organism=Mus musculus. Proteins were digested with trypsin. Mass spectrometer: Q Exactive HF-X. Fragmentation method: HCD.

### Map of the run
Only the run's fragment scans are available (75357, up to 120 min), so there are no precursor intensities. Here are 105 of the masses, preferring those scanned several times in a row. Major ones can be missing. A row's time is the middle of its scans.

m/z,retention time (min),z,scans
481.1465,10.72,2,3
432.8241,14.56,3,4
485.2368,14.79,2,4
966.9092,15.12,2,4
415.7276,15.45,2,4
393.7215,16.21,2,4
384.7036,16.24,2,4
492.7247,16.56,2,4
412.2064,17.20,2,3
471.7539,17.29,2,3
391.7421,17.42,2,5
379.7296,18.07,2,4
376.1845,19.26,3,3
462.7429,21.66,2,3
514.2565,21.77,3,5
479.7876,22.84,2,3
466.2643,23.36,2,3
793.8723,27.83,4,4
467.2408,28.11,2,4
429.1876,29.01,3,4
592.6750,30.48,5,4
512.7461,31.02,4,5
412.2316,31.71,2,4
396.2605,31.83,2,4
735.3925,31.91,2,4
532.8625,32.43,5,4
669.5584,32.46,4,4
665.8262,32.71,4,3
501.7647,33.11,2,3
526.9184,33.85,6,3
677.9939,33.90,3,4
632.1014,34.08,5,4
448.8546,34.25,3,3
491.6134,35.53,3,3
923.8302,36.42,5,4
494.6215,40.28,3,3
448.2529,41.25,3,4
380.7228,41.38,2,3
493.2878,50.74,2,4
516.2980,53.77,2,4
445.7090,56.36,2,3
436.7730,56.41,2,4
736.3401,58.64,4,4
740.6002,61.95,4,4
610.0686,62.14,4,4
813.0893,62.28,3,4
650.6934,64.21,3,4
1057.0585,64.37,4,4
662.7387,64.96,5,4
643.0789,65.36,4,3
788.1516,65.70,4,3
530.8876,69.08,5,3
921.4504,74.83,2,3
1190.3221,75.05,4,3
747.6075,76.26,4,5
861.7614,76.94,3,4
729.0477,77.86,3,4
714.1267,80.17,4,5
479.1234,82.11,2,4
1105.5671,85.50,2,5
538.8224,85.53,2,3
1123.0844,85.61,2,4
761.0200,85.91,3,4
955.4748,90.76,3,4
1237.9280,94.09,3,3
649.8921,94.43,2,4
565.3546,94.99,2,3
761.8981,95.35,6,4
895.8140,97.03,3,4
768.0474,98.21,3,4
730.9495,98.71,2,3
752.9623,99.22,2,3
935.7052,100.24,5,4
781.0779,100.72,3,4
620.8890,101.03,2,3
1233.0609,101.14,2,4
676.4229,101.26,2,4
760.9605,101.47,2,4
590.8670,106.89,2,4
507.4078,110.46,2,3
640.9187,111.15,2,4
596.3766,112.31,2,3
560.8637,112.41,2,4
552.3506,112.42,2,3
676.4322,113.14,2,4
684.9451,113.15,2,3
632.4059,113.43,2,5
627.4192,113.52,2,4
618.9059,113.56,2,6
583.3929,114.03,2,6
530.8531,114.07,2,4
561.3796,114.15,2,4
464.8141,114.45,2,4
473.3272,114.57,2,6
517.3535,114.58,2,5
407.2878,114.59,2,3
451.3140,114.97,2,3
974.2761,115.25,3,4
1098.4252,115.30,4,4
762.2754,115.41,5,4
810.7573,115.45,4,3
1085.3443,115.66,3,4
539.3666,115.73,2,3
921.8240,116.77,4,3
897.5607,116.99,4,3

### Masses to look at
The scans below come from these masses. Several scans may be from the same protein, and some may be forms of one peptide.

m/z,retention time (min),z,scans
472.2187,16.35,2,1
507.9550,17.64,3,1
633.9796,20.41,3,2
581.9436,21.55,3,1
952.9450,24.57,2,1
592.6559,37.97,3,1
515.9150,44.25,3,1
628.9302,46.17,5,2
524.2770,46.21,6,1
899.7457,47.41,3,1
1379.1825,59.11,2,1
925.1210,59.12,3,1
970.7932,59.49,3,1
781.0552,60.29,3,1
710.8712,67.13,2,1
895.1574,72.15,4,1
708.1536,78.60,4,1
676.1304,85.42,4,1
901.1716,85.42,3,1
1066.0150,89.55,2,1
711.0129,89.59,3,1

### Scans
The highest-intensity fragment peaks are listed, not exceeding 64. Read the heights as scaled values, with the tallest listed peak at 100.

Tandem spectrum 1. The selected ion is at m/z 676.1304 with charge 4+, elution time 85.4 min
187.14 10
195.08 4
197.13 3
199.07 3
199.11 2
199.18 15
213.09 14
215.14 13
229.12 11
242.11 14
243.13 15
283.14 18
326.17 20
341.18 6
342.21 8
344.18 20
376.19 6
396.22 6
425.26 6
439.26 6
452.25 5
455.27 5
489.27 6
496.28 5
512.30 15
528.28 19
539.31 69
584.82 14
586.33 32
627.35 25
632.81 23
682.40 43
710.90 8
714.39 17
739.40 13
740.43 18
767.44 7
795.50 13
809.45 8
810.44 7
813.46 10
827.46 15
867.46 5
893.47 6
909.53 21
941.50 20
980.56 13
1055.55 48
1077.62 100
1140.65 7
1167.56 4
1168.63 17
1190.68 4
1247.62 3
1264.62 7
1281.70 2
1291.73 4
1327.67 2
Interpreted peaks: y3 at 425.26 | y4 at 512.30 | y6 at 682.40 | y8 at 909.53 | y8²⁺ at 455.27 | y9 at 980.56 | y10 at 1077.62 | y10²⁺ at 539.31 | y13²⁺ at 710.90 | y14²⁺ at 767.44 | b5 at 627.35 | b6 at 740.43 | b7 at 827.46 | b8 at 941.50 | b9 at 1055.55 | b9²⁺ at 528.28 | b10 at 1168.63 | b10²⁺ at 584.82 | b11 at 1281.70 | b7-H2O at 809.45 | b7-NH3 at 810.44 | int. TL-CO at 187.14 | int. TL-H2O at 197.13 | int. TL at 215.14 | int. LD at 229.12 | int. EL at 243.13 | int. PAN at 283.14 | int. LET-H2O at 326.17 | int. LET at 344.18 | int. LPAN at 396.22
First choice: LRELDLSNNLLETLPANLGLSHLR - 99%
Protein: Leucine-rich repeat and WD repeat-containing protein 1 (LRWD1, Q8BUI3)

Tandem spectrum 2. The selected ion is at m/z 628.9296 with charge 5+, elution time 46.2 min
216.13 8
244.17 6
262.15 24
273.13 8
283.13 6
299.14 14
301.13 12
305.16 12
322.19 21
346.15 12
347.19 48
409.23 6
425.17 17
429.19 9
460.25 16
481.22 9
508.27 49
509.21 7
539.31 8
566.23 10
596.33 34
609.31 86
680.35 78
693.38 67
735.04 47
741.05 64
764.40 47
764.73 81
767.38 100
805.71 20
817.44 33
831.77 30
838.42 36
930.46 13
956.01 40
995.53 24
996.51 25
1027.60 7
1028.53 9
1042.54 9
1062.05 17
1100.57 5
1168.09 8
Interpreted peaks: y5 at 539.31 | y6 at 596.33 | y7 at 693.38 | y7²⁺ at 347.19 | b17²⁺ at 956.01 | b19²⁺ at 1062.05 | b21²⁺ at 1168.09 | b18-H2O²⁺ at 995.53 | int. PDPD at 425.17
First choice: ELRPQGLPRPKPEPDAEPDPDLPGGGLHR - 90%
Protein: Zinc finger protein 593 (Znf593, Q9DB42)

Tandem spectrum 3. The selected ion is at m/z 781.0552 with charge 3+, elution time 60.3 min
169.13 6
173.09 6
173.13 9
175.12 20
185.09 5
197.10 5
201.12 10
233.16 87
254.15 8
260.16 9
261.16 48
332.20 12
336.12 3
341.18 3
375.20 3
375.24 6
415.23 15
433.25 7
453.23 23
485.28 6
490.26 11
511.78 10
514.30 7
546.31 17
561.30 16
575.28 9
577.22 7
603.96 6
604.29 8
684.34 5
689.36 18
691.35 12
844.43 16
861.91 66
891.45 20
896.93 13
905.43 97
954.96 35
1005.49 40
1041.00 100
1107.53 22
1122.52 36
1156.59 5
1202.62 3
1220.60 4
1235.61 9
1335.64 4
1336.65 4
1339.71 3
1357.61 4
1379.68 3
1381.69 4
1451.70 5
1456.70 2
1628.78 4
Interpreted peaks: y1 at 175.12 | y3 at 453.23 | y8²⁺ at 511.78 | y11²⁺ at 684.34 | y14²⁺ at 861.91 | y15²⁺ at 905.43 | y16²⁺ at 954.96 | y17²⁺ at 1005.49 | y18²⁺ at 1041.00 | b2 at 261.16 | b3 at 332.20 | b4 at 433.25 | b4-H2O at 415.23 | b5-H2O at 514.30 | a2 at 233.16 | int. AT at 173.09 | int. TV-CO at 173.13 | int. SP at 185.09 | int. TV at 201.12
First choice: FIATVSPEEETDKVRADFMR - 90%
Protein: Leucine-rich repeat and WD repeat-containing protein 1 (LRWD1, Q8BUI3)

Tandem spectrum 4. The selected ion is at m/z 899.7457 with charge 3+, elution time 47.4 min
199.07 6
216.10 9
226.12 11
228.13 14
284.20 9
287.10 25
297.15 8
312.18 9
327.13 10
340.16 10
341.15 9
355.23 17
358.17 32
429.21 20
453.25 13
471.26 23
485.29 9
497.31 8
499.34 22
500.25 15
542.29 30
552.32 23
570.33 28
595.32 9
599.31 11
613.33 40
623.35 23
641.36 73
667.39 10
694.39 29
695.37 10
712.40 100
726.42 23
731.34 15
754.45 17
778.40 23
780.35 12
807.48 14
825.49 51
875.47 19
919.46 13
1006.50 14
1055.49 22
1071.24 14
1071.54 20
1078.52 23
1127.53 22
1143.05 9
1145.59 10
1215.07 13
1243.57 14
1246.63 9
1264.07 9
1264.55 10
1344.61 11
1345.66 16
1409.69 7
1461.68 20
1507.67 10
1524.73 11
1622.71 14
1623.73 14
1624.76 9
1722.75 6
Interpreted peaks: y4 at 499.34 | y10 at 1055.49 | y12 at 1243.57 | y13 at 1344.61 | y14 at 1507.67 | y15 at 1622.71 | y22²⁺ at 1127.53 | y25²⁺ at 1264.07 | b3 at 228.13 | y12-H3PO4 at 1145.59 | y13-H3PO4 at 1246.63 | y14-H3PO4 at 1409.69 | y15-H3PO4 at 1524.73 | y18-H3PO4²⁺ at 919.46 | y20-H3PO4²⁺ at 1006.50 | y22-H3PO4²⁺ at 1078.52 | y23-H3PO4²⁺ at 1143.05 | y25-H3PO4²⁺ at 1215.07 | b4-H2O at 297.15 | b17-H2O at 1624.76 | int. AGS at 216.10
First choice: VAGSEGSSSTLVDYTSTSSTGGS(+79.97)PVRK - 65%; alternatively VAGSEGSSSTLVDYTSTSS(+79.97)TGGSPVRK - 10%; alternatively VAGSEGSSSTLVDYTSTS(+79.97)STGGSPVRK - 5%; alternatively VAGSEGSSSTLVDYTSTSST(+79.97)GGSPVRK - 5%
The doubt is over which residue is modified.
Protein: E3 ubiquitin-protein ligase RBBP6 (Rbbp6, P97868)

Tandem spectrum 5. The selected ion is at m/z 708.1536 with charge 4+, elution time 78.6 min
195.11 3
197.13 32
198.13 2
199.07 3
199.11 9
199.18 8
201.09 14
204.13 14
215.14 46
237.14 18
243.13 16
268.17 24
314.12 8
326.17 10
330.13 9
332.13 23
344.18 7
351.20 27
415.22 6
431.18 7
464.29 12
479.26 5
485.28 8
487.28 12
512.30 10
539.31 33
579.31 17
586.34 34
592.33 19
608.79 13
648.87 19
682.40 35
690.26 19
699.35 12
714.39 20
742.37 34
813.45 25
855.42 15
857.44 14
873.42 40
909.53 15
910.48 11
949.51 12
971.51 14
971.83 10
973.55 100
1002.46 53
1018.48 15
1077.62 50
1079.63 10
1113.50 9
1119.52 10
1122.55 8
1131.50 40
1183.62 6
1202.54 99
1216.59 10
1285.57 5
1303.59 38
Compared with scan 1, this peptide measures about 128.09 Da heavier. The peaks in common include that scan's y4, y6, y8, y10 and y10²⁺. Shifted by that mass, divided by the ion's charge: scan 1's b9²⁺ to 592.33 (b10²⁺ here), b10²⁺ to 648.87 (b11²⁺ here).
Interpreted peaks: y4 at 512.30 | y6 at 682.40 | y8 at 909.53 | y10 at 1077.62 | y10²⁺ at 539.31 | b10²⁺ at 592.33 | b11²⁺ at 648.87
First choice: KLRELDLSNNLLETLPANLGLSHLR - 90%
Protein: Leucine-rich repeat and WD repeat-containing protein 1 (LRWD1, Q8BUI3)
Probable second peptide in the scan: ITAEEMYDIFGK, charge 2, m/z 708.84; its peaks: y2 at 204.13 | b2 at 215.14 | y3 at 351.20 | y4 at 464.29 | y5 at 579.31 | y6 at 742.37 | y7 at 873.42 | y8 at 1002.46 | y9 at 1131.50 | y10 at 1202.54 | y11 at 1303.59

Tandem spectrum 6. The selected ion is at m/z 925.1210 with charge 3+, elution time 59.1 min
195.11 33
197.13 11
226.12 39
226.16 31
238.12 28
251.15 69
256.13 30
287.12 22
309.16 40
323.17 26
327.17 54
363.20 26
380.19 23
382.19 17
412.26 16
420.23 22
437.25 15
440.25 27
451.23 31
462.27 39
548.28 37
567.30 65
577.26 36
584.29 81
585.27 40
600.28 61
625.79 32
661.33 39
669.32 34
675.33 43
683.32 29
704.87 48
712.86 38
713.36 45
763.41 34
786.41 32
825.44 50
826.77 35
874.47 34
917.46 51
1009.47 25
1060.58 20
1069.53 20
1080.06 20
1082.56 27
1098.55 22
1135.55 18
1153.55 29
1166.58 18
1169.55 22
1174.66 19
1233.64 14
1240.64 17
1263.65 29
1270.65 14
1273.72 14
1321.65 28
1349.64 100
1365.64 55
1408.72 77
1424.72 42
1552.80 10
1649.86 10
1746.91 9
Interpreted peaks: y5 at 600.28 | y6 at 713.36 | y10 at 1098.55 | y12 at 1270.65 | y14 at 1424.72 | y14²⁺ at 712.86 | b2 at 251.15 | b3 at 382.19 | b8 at 1009.47 | b10²⁺ at 577.26 | b11²⁺ at 625.79 | b12 at 1349.64 | b12²⁺ at 675.33 | a12 at 1321.65 | int. PGT-H2O at 238.12 | int. PGT at 256.13 | int. PGTA at 327.17 | int. PGTAI at 440.25
First choice: LHMAQHYQSGPVPGTAINGTLPLSHM(+15.99) - 65%; alternatively LHMAQHYQSGPVP(+15.99)GTAINGTLPLSHM - 15%; alternatively LHMAQHYQSGPVPGTAINGTLP(+15.99)LSHM - 5%
The doubt is over which residue is modified.
Protein: a variant or close relative of Transcription factor SOX-2 (Sox2, P48432)

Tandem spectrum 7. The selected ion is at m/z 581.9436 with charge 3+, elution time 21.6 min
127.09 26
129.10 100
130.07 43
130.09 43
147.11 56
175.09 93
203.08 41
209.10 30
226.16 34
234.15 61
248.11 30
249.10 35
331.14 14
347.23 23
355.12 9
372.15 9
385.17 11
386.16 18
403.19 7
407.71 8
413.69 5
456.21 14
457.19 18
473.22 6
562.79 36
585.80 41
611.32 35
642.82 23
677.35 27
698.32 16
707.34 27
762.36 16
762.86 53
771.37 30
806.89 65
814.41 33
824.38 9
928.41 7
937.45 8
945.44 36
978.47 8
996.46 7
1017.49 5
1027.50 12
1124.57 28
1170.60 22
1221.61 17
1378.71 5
Interpreted peaks: y1 at 147.11 | y2 at 234.15 | y3 at 347.23 | y6 at 677.35 | y7 at 814.41 | y7²⁺ at 407.71 | y8 at 945.44 | y8²⁺ at 473.22 | y10 at 1170.60 | y10²⁺ at 585.80 | y11²⁺ at 642.82 | y12²⁺ at 707.34 | y13²⁺ at 771.37 | y14²⁺ at 806.89 | b2 at 203.08 | b3 at 331.14 | y1-H2O at 129.10 | y1-NH3 at 130.09 | y8-NH3 at 928.41 | y13-H2O²⁺ at 762.36 | y13-NH3²⁺ at 762.86 | a2 at 175.09 | int. PK at 226.16 | int. QEN at 372.15
First choice: MAQENPKMHNSEISK - 99%
Protein: Transcription factor SOX-2 (Sox2, P48432) (or a close relative)

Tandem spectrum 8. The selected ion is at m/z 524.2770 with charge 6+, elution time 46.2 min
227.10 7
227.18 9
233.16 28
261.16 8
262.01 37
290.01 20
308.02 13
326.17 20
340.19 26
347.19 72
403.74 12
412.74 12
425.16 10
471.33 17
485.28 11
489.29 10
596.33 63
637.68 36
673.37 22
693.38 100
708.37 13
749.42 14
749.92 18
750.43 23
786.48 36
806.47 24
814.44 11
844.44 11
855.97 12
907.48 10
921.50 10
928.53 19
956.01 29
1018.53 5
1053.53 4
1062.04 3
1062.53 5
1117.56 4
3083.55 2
The same neutral mass as scan 2, in a different charge state and at about the same time. The peaks in common include scan 2's b17²⁺, b19²⁺, y6, y7 and y7²⁺.
Interpreted peaks: y6 at 596.33 | y7 at 693.38 | y7²⁺ at 347.19 | y8 at 806.47 | y8²⁺ at 403.74 | y9 at 921.50 | y10³⁺ at 340.19 | b13²⁺ at 749.92 | b15²⁺ at 855.97 | b17²⁺ at 956.01 | b17³⁺ at 637.68 | b19²⁺ at 1062.04 | b19³⁺ at 708.37 | b19-NH3²⁺ at 1053.53 | int. PE at 227.10 | int. PDL at 326.17 | int. PDPD at 425.16 | b13²⁺+i at 750.43
First choice: ELRPQGLPRPKPEPDAEPDPDLPGGGLHR - 90%
Protein: Zinc finger protein 593 (Znf593, Q9DB42)

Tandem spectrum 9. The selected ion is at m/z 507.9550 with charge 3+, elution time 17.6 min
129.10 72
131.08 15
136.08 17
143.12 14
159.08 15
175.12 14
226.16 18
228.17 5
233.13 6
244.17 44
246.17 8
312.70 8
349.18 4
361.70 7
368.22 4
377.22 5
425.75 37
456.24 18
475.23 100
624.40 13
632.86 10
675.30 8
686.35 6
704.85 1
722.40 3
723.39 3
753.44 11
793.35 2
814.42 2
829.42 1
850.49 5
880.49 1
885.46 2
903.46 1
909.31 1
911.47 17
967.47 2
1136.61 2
Interpreted peaks: y1 at 175.12 | y3 at 349.18 | y6 at 686.35 | y7 at 814.42 | y8 at 911.47 | y8²⁺ at 456.24 | y10 at 1136.61 | y11²⁺ at 632.86 | b2 at 159.08 | a2 at 131.08
First choice: SAVKPKPQLSHSSR - 99%
Protein: E3 ubiquitin-protein ligase RBBP6 (Rbbp6, P97868)

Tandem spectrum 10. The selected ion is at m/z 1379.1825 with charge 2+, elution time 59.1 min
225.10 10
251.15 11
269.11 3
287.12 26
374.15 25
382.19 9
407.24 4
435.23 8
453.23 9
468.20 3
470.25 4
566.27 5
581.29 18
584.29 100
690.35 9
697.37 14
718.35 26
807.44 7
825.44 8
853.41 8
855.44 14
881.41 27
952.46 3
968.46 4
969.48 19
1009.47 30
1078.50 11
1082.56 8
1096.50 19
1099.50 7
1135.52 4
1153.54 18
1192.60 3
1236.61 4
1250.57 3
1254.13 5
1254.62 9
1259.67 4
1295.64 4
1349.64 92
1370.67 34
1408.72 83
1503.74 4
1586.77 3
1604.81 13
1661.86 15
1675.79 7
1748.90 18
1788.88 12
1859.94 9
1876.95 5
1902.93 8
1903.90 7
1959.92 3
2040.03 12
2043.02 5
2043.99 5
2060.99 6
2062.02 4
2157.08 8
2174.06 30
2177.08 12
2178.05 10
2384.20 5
Interpreted peaks: y2 at 287.12 | y3 at 374.15 | y5 at 584.29 | y6 at 697.37 | y8 at 855.44 | y9 at 969.48 | y10 at 1082.56 | y14 at 1408.72 | y17 at 1661.86 | y18 at 1748.90 | y19 at 1876.95 | y20 at 2040.03 | y21 at 2177.08 | y24²⁺ at 1254.13 | b2 at 251.15 | b3 at 382.19 | b4 at 453.23 | b5 at 581.29 | b6 at 718.35 | b7 at 881.41 | b8 at 1009.47 | b9 at 1096.50 | b11 at 1250.57 | b12 at 1349.64 | b16 at 1675.79 | b17 at 1788.88 | b18 at 1902.93 | b20 at 2060.99 | b21 at 2174.06 | b23 at 2384.20 | b23²⁺ at 1192.60 | y2-H2O at 269.11 | y5-H2O at 566.27 | y9-NH3 at 952.46 | y19-NH3 at 1859.94 | b9-H2O at 1078.50 | b10-H2O at 1135.52 | b15-H2O at 1586.77 | b20-NH3 at 2043.99 | b25-H2O²⁺ at 1295.64 | a6 at 690.35 | a7 at 853.41 | precursor-NH3²⁺ at 1370.67 | int. SH at 225.10 | int. PLSH at 435.23 | int. HMAQ at 468.20 | y24²⁺+i at 1254.62
First choice: LHMAQHYQSGPVPGTAINGTLPLSHM - 99%
Protein: a variant or close relative of Transcription factor SOX-2 (Sox2, P48432)

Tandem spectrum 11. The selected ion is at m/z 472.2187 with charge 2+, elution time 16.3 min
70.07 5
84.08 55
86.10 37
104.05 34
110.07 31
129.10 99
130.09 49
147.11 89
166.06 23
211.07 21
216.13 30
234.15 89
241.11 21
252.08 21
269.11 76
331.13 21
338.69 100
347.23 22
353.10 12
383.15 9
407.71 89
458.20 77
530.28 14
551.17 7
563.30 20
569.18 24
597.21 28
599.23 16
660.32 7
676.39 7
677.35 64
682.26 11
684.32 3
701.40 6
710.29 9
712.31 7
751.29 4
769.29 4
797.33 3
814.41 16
Interpreted peaks: none
First choice: not identified

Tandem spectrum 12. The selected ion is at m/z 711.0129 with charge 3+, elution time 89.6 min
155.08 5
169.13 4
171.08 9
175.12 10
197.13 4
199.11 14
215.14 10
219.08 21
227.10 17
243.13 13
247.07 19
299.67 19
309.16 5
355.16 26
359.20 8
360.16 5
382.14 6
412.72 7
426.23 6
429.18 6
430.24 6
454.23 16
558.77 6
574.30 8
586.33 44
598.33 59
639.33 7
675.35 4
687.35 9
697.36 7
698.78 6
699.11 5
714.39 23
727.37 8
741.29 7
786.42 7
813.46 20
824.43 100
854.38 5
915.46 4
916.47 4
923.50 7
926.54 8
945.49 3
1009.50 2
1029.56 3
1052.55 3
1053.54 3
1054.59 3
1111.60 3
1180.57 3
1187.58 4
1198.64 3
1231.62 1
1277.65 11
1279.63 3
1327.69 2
Interpreted peaks: y1 at 175.12 | y3 at 359.20 | y4 at 430.24 | y6 at 598.33 | y6²⁺ at 299.67 | y7 at 727.37 | y8 at 824.43 | y8²⁺ at 412.72 | y9 at 923.50 | y10 at 1052.55 | y13 at 1277.65 | y13²⁺ at 639.33 | b2 at 247.07 | b3 at 360.16 | b7 at 854.38 | b4-H2O at 429.18 | a2 at 219.08 | int. PG at 155.08 | int. VP-CO at 169.13 | int. VP at 197.13 | int. PE-CO at 199.11 | int. PE at 227.10 | int. PGAE at 355.16 | int. SMY at 382.14 | int. PGAEV at 454.23
First choice: DMISMYLPGAEVPEPAAPSR - 99%
Protein: Transcription factor SOX-2 (Sox2, P48432)

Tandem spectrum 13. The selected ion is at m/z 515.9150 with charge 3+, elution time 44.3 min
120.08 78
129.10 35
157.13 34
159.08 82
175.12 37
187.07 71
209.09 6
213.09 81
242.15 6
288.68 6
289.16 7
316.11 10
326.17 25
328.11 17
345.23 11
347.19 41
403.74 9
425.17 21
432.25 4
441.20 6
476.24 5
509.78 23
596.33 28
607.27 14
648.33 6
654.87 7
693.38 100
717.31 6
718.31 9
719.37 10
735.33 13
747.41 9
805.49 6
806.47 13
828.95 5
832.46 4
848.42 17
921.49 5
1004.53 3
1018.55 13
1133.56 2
Against scan 2, this peptide measures about 1594.89 Da lighter. Shared peaks include scan 2's y6, y7 and y7²⁺.
Interpreted peaks: y1 at 175.12 | y6 at 596.33 | y7 at 693.38 | y7²⁺ at 347.19 | y8 at 806.47 | y8²⁺ at 403.74 | y9 at 921.49 | y10 at 1018.55 | y10²⁺ at 509.78 | y11 at 1133.56 | b2 at 187.07 | b3 at 316.11 | a2 at 159.08 | int. PD at 213.09 | int. PDL at 326.17 | int. DPD at 328.11 | int. PDPD at 425.17 | int. DPDL at 441.20
First choice: DAEPDPDLPGGGLHR - 99%
Protein: Zinc finger protein 593 (Znf593, Q9DB42)
Probable second peptide in the scan: ALLQMAEEK, charge 2, m/z 516.77; its peaks: y4 at 476.24 | y5 at 607.27 | y6 at 735.33 | y7 at 848.42

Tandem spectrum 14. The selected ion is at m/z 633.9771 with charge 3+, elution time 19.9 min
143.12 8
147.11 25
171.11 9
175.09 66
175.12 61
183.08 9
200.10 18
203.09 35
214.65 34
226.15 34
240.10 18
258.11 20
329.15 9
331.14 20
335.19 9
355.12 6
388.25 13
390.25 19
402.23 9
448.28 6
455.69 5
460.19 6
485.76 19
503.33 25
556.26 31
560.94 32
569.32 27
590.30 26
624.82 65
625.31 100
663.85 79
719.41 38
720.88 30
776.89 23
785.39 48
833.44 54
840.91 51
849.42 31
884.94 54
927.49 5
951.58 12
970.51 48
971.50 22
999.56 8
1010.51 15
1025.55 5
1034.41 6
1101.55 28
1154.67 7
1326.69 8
Compared with scan 7, this peptide measures about 156.10 Da heavier. The peaks in common include scan 7's b2 and b3. Shifted by that mass, divided by the ion's charge: scan 7's y2 to 390.25 (y3 here), y3 to 503.33 (y4 here), y6 to 833.44 (y7 here), y7 to 970.51 (y8 here), y7²⁺ to 485.76 (y8²⁺ here).
Interpreted peaks: y1 at 175.12 | y3 at 390.25 | y4 at 503.33 | y6 at 719.41 | y7 at 833.44 | y8 at 970.51 | y8²⁺ at 485.76 | y9 at 1101.55 | y11 at 1326.69 | y11²⁺ at 663.85 | y12²⁺ at 720.88 | y13²⁺ at 785.39 | y14²⁺ at 849.42 | y15²⁺ at 884.94 | y15³⁺ at 590.30 | b2 at 203.09 | b3 at 331.14 | b4 at 460.19 | y13-NH3²⁺ at 776.89 | y14-NH3²⁺ at 840.91 | a2 at 175.09 | int. AQ at 200.10 | int. PK at 226.15 | int. QE-H2O at 240.10 | int. QE at 258.11 | int. AQE at 329.15
First choice: MAQENPKMHNSEISKR - 99%
Protein: Transcription factor SOX-2 (Sox2, P48432) (or a close relative)

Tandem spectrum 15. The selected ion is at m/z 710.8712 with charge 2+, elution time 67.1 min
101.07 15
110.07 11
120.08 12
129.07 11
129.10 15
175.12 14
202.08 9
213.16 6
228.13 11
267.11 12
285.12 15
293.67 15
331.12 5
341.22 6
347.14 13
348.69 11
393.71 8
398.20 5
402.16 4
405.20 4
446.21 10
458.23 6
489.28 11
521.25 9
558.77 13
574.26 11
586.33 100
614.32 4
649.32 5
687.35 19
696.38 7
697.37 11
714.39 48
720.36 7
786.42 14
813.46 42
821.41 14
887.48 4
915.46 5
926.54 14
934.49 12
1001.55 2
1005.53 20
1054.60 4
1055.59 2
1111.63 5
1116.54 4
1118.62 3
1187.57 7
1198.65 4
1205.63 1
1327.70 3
Interpreted peaks: y3 at 405.20 | y5 at 649.32 | y6 at 720.36 | y7 at 821.41 | y8 at 934.49 | y9 at 1005.53 | y10 at 1118.62 | b2 at 129.07 | y1-H2O at 129.10 | b4-H2O at 285.12 | b5-H2O at 398.20 | a2 at 101.07
First choice: GASSIAITALMEEK - 99%
Protein: E3 ubiquitin-protein ligase RBBP6 (Rbbp6, P97868)

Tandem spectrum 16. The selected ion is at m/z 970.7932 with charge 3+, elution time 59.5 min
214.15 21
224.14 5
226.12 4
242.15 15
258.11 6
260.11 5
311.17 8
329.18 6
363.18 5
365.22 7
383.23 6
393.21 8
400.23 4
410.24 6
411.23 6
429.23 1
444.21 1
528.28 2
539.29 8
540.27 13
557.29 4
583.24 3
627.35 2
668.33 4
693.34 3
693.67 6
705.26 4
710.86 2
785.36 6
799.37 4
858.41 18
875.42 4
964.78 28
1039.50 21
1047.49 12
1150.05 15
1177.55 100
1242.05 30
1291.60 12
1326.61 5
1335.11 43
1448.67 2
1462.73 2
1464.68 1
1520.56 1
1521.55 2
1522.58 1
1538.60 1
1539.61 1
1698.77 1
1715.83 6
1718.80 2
Interpreted peaks: y3 at 400.23 | y4 at 528.28 | y5 at 627.35 | y13²⁺ at 710.86 | y16²⁺ at 875.42 | y19²⁺ at 1047.49 | y21²⁺ at 1177.55 | y22²⁺ at 1242.05 | y23²⁺ at 1291.60 | y24²⁺ at 1335.11 | b2 at 242.15 | b3 at 329.18 | b5 at 557.29 | y24-NH3²⁺ at 1326.61 | b2-H2O at 224.14 | b3-H2O at 311.17 | b4-H2O at 410.24 | b4-NH3 at 411.23 | b5-H2O at 539.29 | b5-NH3 at 540.27 | a2 at 214.15 | precursor-H2O³⁺ at 964.78 | int. QP at 226.12 | int. QE at 258.11 | int. AGM at 260.11 | int. LSVE at 429.23
First choice: QLSVEPYSQEEAERAAGMGSYVQPQR - 90%
Protein: Zinc finger protein 593 (Znf593, Q9DB42)

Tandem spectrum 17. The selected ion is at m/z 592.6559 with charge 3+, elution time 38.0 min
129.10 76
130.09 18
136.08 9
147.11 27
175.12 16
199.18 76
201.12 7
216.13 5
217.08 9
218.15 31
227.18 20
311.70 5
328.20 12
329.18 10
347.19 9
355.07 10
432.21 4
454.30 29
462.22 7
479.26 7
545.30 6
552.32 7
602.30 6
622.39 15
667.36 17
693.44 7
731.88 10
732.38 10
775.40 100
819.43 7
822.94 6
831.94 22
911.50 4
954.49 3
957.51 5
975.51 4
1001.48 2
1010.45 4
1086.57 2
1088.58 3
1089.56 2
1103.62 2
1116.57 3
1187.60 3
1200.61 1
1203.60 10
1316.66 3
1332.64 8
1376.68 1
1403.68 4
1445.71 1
Interpreted peaks: y1 at 147.11 | y2 at 218.15 | y3 at 347.19 | y4 at 462.22 | y7 at 819.43 | y9 at 1103.62 | y9²⁺ at 552.32 | y11²⁺ at 667.36 | y12²⁺ at 731.88 | y13²⁺ at 775.40 | y14²⁺ at 831.94 | b2 at 227.18 | y1-H2O at 129.10 | y1-NH3 at 130.09 | y2-NH3 at 201.12 | y3-H2O at 329.18 | y8-H2O at 957.51 | y8-H2O²⁺ at 479.26 | y14-H2O²⁺ at 822.94 | a2 at 199.18 | int. SE at 217.08 | y12²⁺+i at 732.38
First choice: LLSETEKRPFIDEAK - 99%
Protein: Transcription factor SOX-2 (Sox2, P48432)

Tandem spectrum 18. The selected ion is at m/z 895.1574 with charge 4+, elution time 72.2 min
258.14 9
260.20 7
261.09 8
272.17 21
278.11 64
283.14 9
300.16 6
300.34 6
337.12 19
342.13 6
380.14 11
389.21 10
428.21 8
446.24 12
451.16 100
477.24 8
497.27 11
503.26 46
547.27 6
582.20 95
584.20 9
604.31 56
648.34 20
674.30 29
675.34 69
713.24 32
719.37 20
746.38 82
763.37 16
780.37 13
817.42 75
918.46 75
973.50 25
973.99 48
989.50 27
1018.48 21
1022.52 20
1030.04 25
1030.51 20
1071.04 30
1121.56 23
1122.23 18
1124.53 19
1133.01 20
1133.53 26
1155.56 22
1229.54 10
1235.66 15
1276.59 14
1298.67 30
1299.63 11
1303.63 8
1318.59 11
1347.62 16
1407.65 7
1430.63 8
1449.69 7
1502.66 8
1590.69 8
Interpreted peaks: y4 at 446.24 | y5 at 503.26 | y6 at 604.31 | y7 at 675.34 | y8 at 746.38 | y9 at 817.42 | y10 at 918.46 | y11 at 989.50 | b2 at 337.12 | b3 at 451.16 | b4 at 582.20 | b5 at 713.24 | y2-NH3 at 258.14 | y27-NH3²⁺ at 1124.53 | b25-NH3²⁺ at 1229.54 | int. YN at 278.11 | int. GPQ at 283.14
First choice: (+42.01)-MYNMMETELKPPGPQQASGGGGGGGNATAAATGGNQK - 90%
Protein: Transcription factor SOX-2 (Sox2, P48432)

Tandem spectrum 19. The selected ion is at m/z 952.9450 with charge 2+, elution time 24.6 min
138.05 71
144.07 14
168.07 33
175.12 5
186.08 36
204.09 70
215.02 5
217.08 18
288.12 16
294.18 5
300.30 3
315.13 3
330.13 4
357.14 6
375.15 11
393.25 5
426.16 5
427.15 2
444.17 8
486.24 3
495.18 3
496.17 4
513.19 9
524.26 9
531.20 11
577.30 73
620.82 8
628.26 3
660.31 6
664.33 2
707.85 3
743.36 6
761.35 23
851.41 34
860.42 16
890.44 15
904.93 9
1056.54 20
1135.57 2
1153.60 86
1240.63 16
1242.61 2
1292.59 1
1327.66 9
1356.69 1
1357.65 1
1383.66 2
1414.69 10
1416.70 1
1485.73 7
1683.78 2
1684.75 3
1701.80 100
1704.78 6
Interpreted peaks: y1 at 175.12 | y4 at 486.24 | y6 at 660.31 | y7 at 761.35 | y8 at 860.42 | y10 at 1056.54 | y11 at 1153.60 | y11²⁺ at 577.30 | y12 at 1240.63 | y12²⁺ at 620.82 | y13 at 1327.66 | y13²⁺ at 664.33 | y14 at 1414.69 | y14²⁺ at 707.85 | y15 at 1485.73 | b2 at 217.08 | b3 at 288.12 | b4 at 375.15 | b4-H2O at 357.14 | b5-H2O at 444.17 | b6-H2O at 531.20 | b7-H2O at 628.26 | HexNAc fragment at 138.05 | HexNAc fragment at 144.07 | HexNAc-2H2O at 168.07 | HexNAc-H2O at 186.08 | HexNAc at 204.09 | Y0²⁺ at 851.41 | Y0 at 1701.80 | int. PPV at 294.18 | int. PPVV at 393.25
First choice: SEASSSPPVVTSSSHSR, carrying O-linked sugar of composition HexNAc1 (+203.079 Da) at an undetermined site - 90%
Protein: Transcription factor SOX-2 (Sox2, P48432)

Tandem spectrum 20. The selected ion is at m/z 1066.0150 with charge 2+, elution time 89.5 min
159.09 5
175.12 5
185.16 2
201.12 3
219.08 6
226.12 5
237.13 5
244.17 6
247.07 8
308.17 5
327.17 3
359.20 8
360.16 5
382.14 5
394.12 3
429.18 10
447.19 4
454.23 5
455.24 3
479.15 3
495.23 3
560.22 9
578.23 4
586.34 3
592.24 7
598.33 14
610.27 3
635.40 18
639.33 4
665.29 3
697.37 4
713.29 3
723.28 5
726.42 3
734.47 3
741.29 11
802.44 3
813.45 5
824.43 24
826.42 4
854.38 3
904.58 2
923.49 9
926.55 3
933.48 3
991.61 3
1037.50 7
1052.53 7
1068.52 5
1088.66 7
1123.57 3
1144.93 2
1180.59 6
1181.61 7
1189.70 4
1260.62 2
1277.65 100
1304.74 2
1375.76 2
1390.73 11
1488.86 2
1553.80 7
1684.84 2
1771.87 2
The same neutral mass as scan 12, in a different charge state and at about the same time. Recurring here: that scan's y1, y3, y6, y8, y9, y10, y13 and y13²⁺.
Interpreted peaks: y1 at 175.12 | y3 at 359.20 | y6 at 598.33 | y8 at 824.43 | y9 at 923.49 | y10 at 1052.53 | y11 at 1123.57 | y12 at 1180.59 | y13 at 1277.65 | y13²⁺ at 639.33 | y14 at 1390.73 | y15 at 1553.80 | y16 at 1684.84 | y17 at 1771.87 | b2 at 247.07 | b3 at 360.16 | b4 at 447.19 | b5 at 578.23 | b6 at 741.29 | b7 at 854.38 | y13-NH3 at 1260.62 | b4-H2O at 429.18 | b5-H2O at 560.22 | b6-H2O at 723.28 | a2 at 219.08 | int. IS at 201.12 | int. PGA at 226.12 | int. AAPS at 327.17 | int. SMY at 382.14 | int. ISMY at 495.23 | y12+i at 1181.61
First choice: DMISMYLPGAEVPEPAAPSR - 99%
Protein: Transcription factor SOX-2 (Sox2, P48432)

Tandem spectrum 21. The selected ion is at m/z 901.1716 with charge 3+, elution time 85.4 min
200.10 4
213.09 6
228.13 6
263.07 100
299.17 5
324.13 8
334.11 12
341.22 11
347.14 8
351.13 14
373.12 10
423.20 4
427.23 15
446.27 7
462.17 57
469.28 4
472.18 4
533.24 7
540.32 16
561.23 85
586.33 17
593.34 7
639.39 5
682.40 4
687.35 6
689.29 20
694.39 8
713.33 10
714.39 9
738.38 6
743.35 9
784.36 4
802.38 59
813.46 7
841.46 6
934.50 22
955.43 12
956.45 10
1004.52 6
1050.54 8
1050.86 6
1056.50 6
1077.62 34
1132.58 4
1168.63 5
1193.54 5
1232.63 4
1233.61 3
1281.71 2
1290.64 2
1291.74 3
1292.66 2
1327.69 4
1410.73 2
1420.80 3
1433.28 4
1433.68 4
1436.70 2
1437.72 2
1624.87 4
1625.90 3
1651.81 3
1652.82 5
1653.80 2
Same neutral mass as scan 1, at another charge and at about the same time. Shared peaks include scan 1's b10, b11, y6 and y10.
Interpreted peaks: y6 at 682.40 | y10 at 1077.62 | y12 at 1291.74 | y13 at 1420.80 | b10 at 1168.63 | b11 at 1281.71 | b12 at 1410.73 | b14 at 1624.87
First choice: LRELDLSNNLLETLPANLGLSHLR - 60%
Protein: Leucine-rich repeat and WD repeat-containing protein 1 (LRWD1, Q8BUI3), if the peptide is right

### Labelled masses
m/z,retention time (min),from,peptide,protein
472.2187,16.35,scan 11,unknown,-
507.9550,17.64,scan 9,SAVKPKPQLSHSSR,Rbbp6
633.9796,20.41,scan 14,MAQENPKMHNSEISKR,Sox2 (or a close relative)
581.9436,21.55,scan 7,MAQENPKMHNSEISK,Sox2 (or a close relative)
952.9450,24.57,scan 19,"SEASSSPPVVTSSSHSR and O-linked sugar of composition HexNAc1 (+203.079 Da), position not fixed by the fragments",Sox2
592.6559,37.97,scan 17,LLSETEKRPFIDEAK,Sox2
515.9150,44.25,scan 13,DAEPDPDLPGGGLHR,Znf593
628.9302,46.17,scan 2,ELRPQGLPRPKPEPDAEPDPDLPGGGLHR,Znf593
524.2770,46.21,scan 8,ELRPQGLPRPKPEPDAEPDPDLPGGGLHR,Znf593
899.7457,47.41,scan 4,VAGSEGSSSTLVDYTSTSSTGGS(+79.97)PVRK (site uncertain),Rbbp6
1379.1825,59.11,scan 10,LHMAQHYQSGPVPGTAINGTLPLSHM,a variant or close relative of Sox2
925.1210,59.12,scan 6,LHMAQHYQSGPVPGTAINGTLPLSHM(+15.99) (site uncertain),a variant or close relative of Sox2
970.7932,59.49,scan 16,QLSVEPYSQEEAERAAGMGSYVQPQR,Znf593
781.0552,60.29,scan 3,FIATVSPEEETDKVRADFMR,LRWD1
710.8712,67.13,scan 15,GASSIAITALMEEK,Rbbp6
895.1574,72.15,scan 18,(+42.01)-MYNMMETELKPPGPQQASGGGGGGGNATAAATGGNQK,Sox2
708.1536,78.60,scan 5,KLRELDLSNNLLETLPANLGLSHLR,LRWD1
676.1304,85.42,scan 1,LRELDLSNNLLETLPANLGLSHLR,LRWD1
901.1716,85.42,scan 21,LRELDLSNNLLETLPANLGLSHLR (uncertain),"LRWD1, if the peptide is right"
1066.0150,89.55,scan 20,DMISMYLPGAEVPEPAAPSR,Sox2
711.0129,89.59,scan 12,DMISMYLPGAEVPEPAAPSR,Sox2

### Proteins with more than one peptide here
- Scans 1, 3 and 5: 3 peptides of Leucine-rich repeat and WD repeat-containing protein 1 (LRWD1, Q8BUI3). These scans cover residues 48-72 and 152-171 of its 648 residues. Scan 21 may belong here too.
- Scans 2, 8, 13 and 16: 3 peptides of Zinc finger protein 593 (Znf593, Q9DB42). These scans cover residues 34-62 and 91-116 of its 134 residues.
- Scans 4, 9 and 15: 3 peptides of E3 ubiquitin-protein ligase RBBP6 (Rbbp6, P97868). These scans cover residues 450-463, 1256-1282 and 1610-1623 of its 1790 residues.
- Scans 6, 7, 10, 12, 14, 17, 18, 19 and 20: 7 peptides of Transcription factor SOX-2 (Sox2, P48432) or of its close relatives.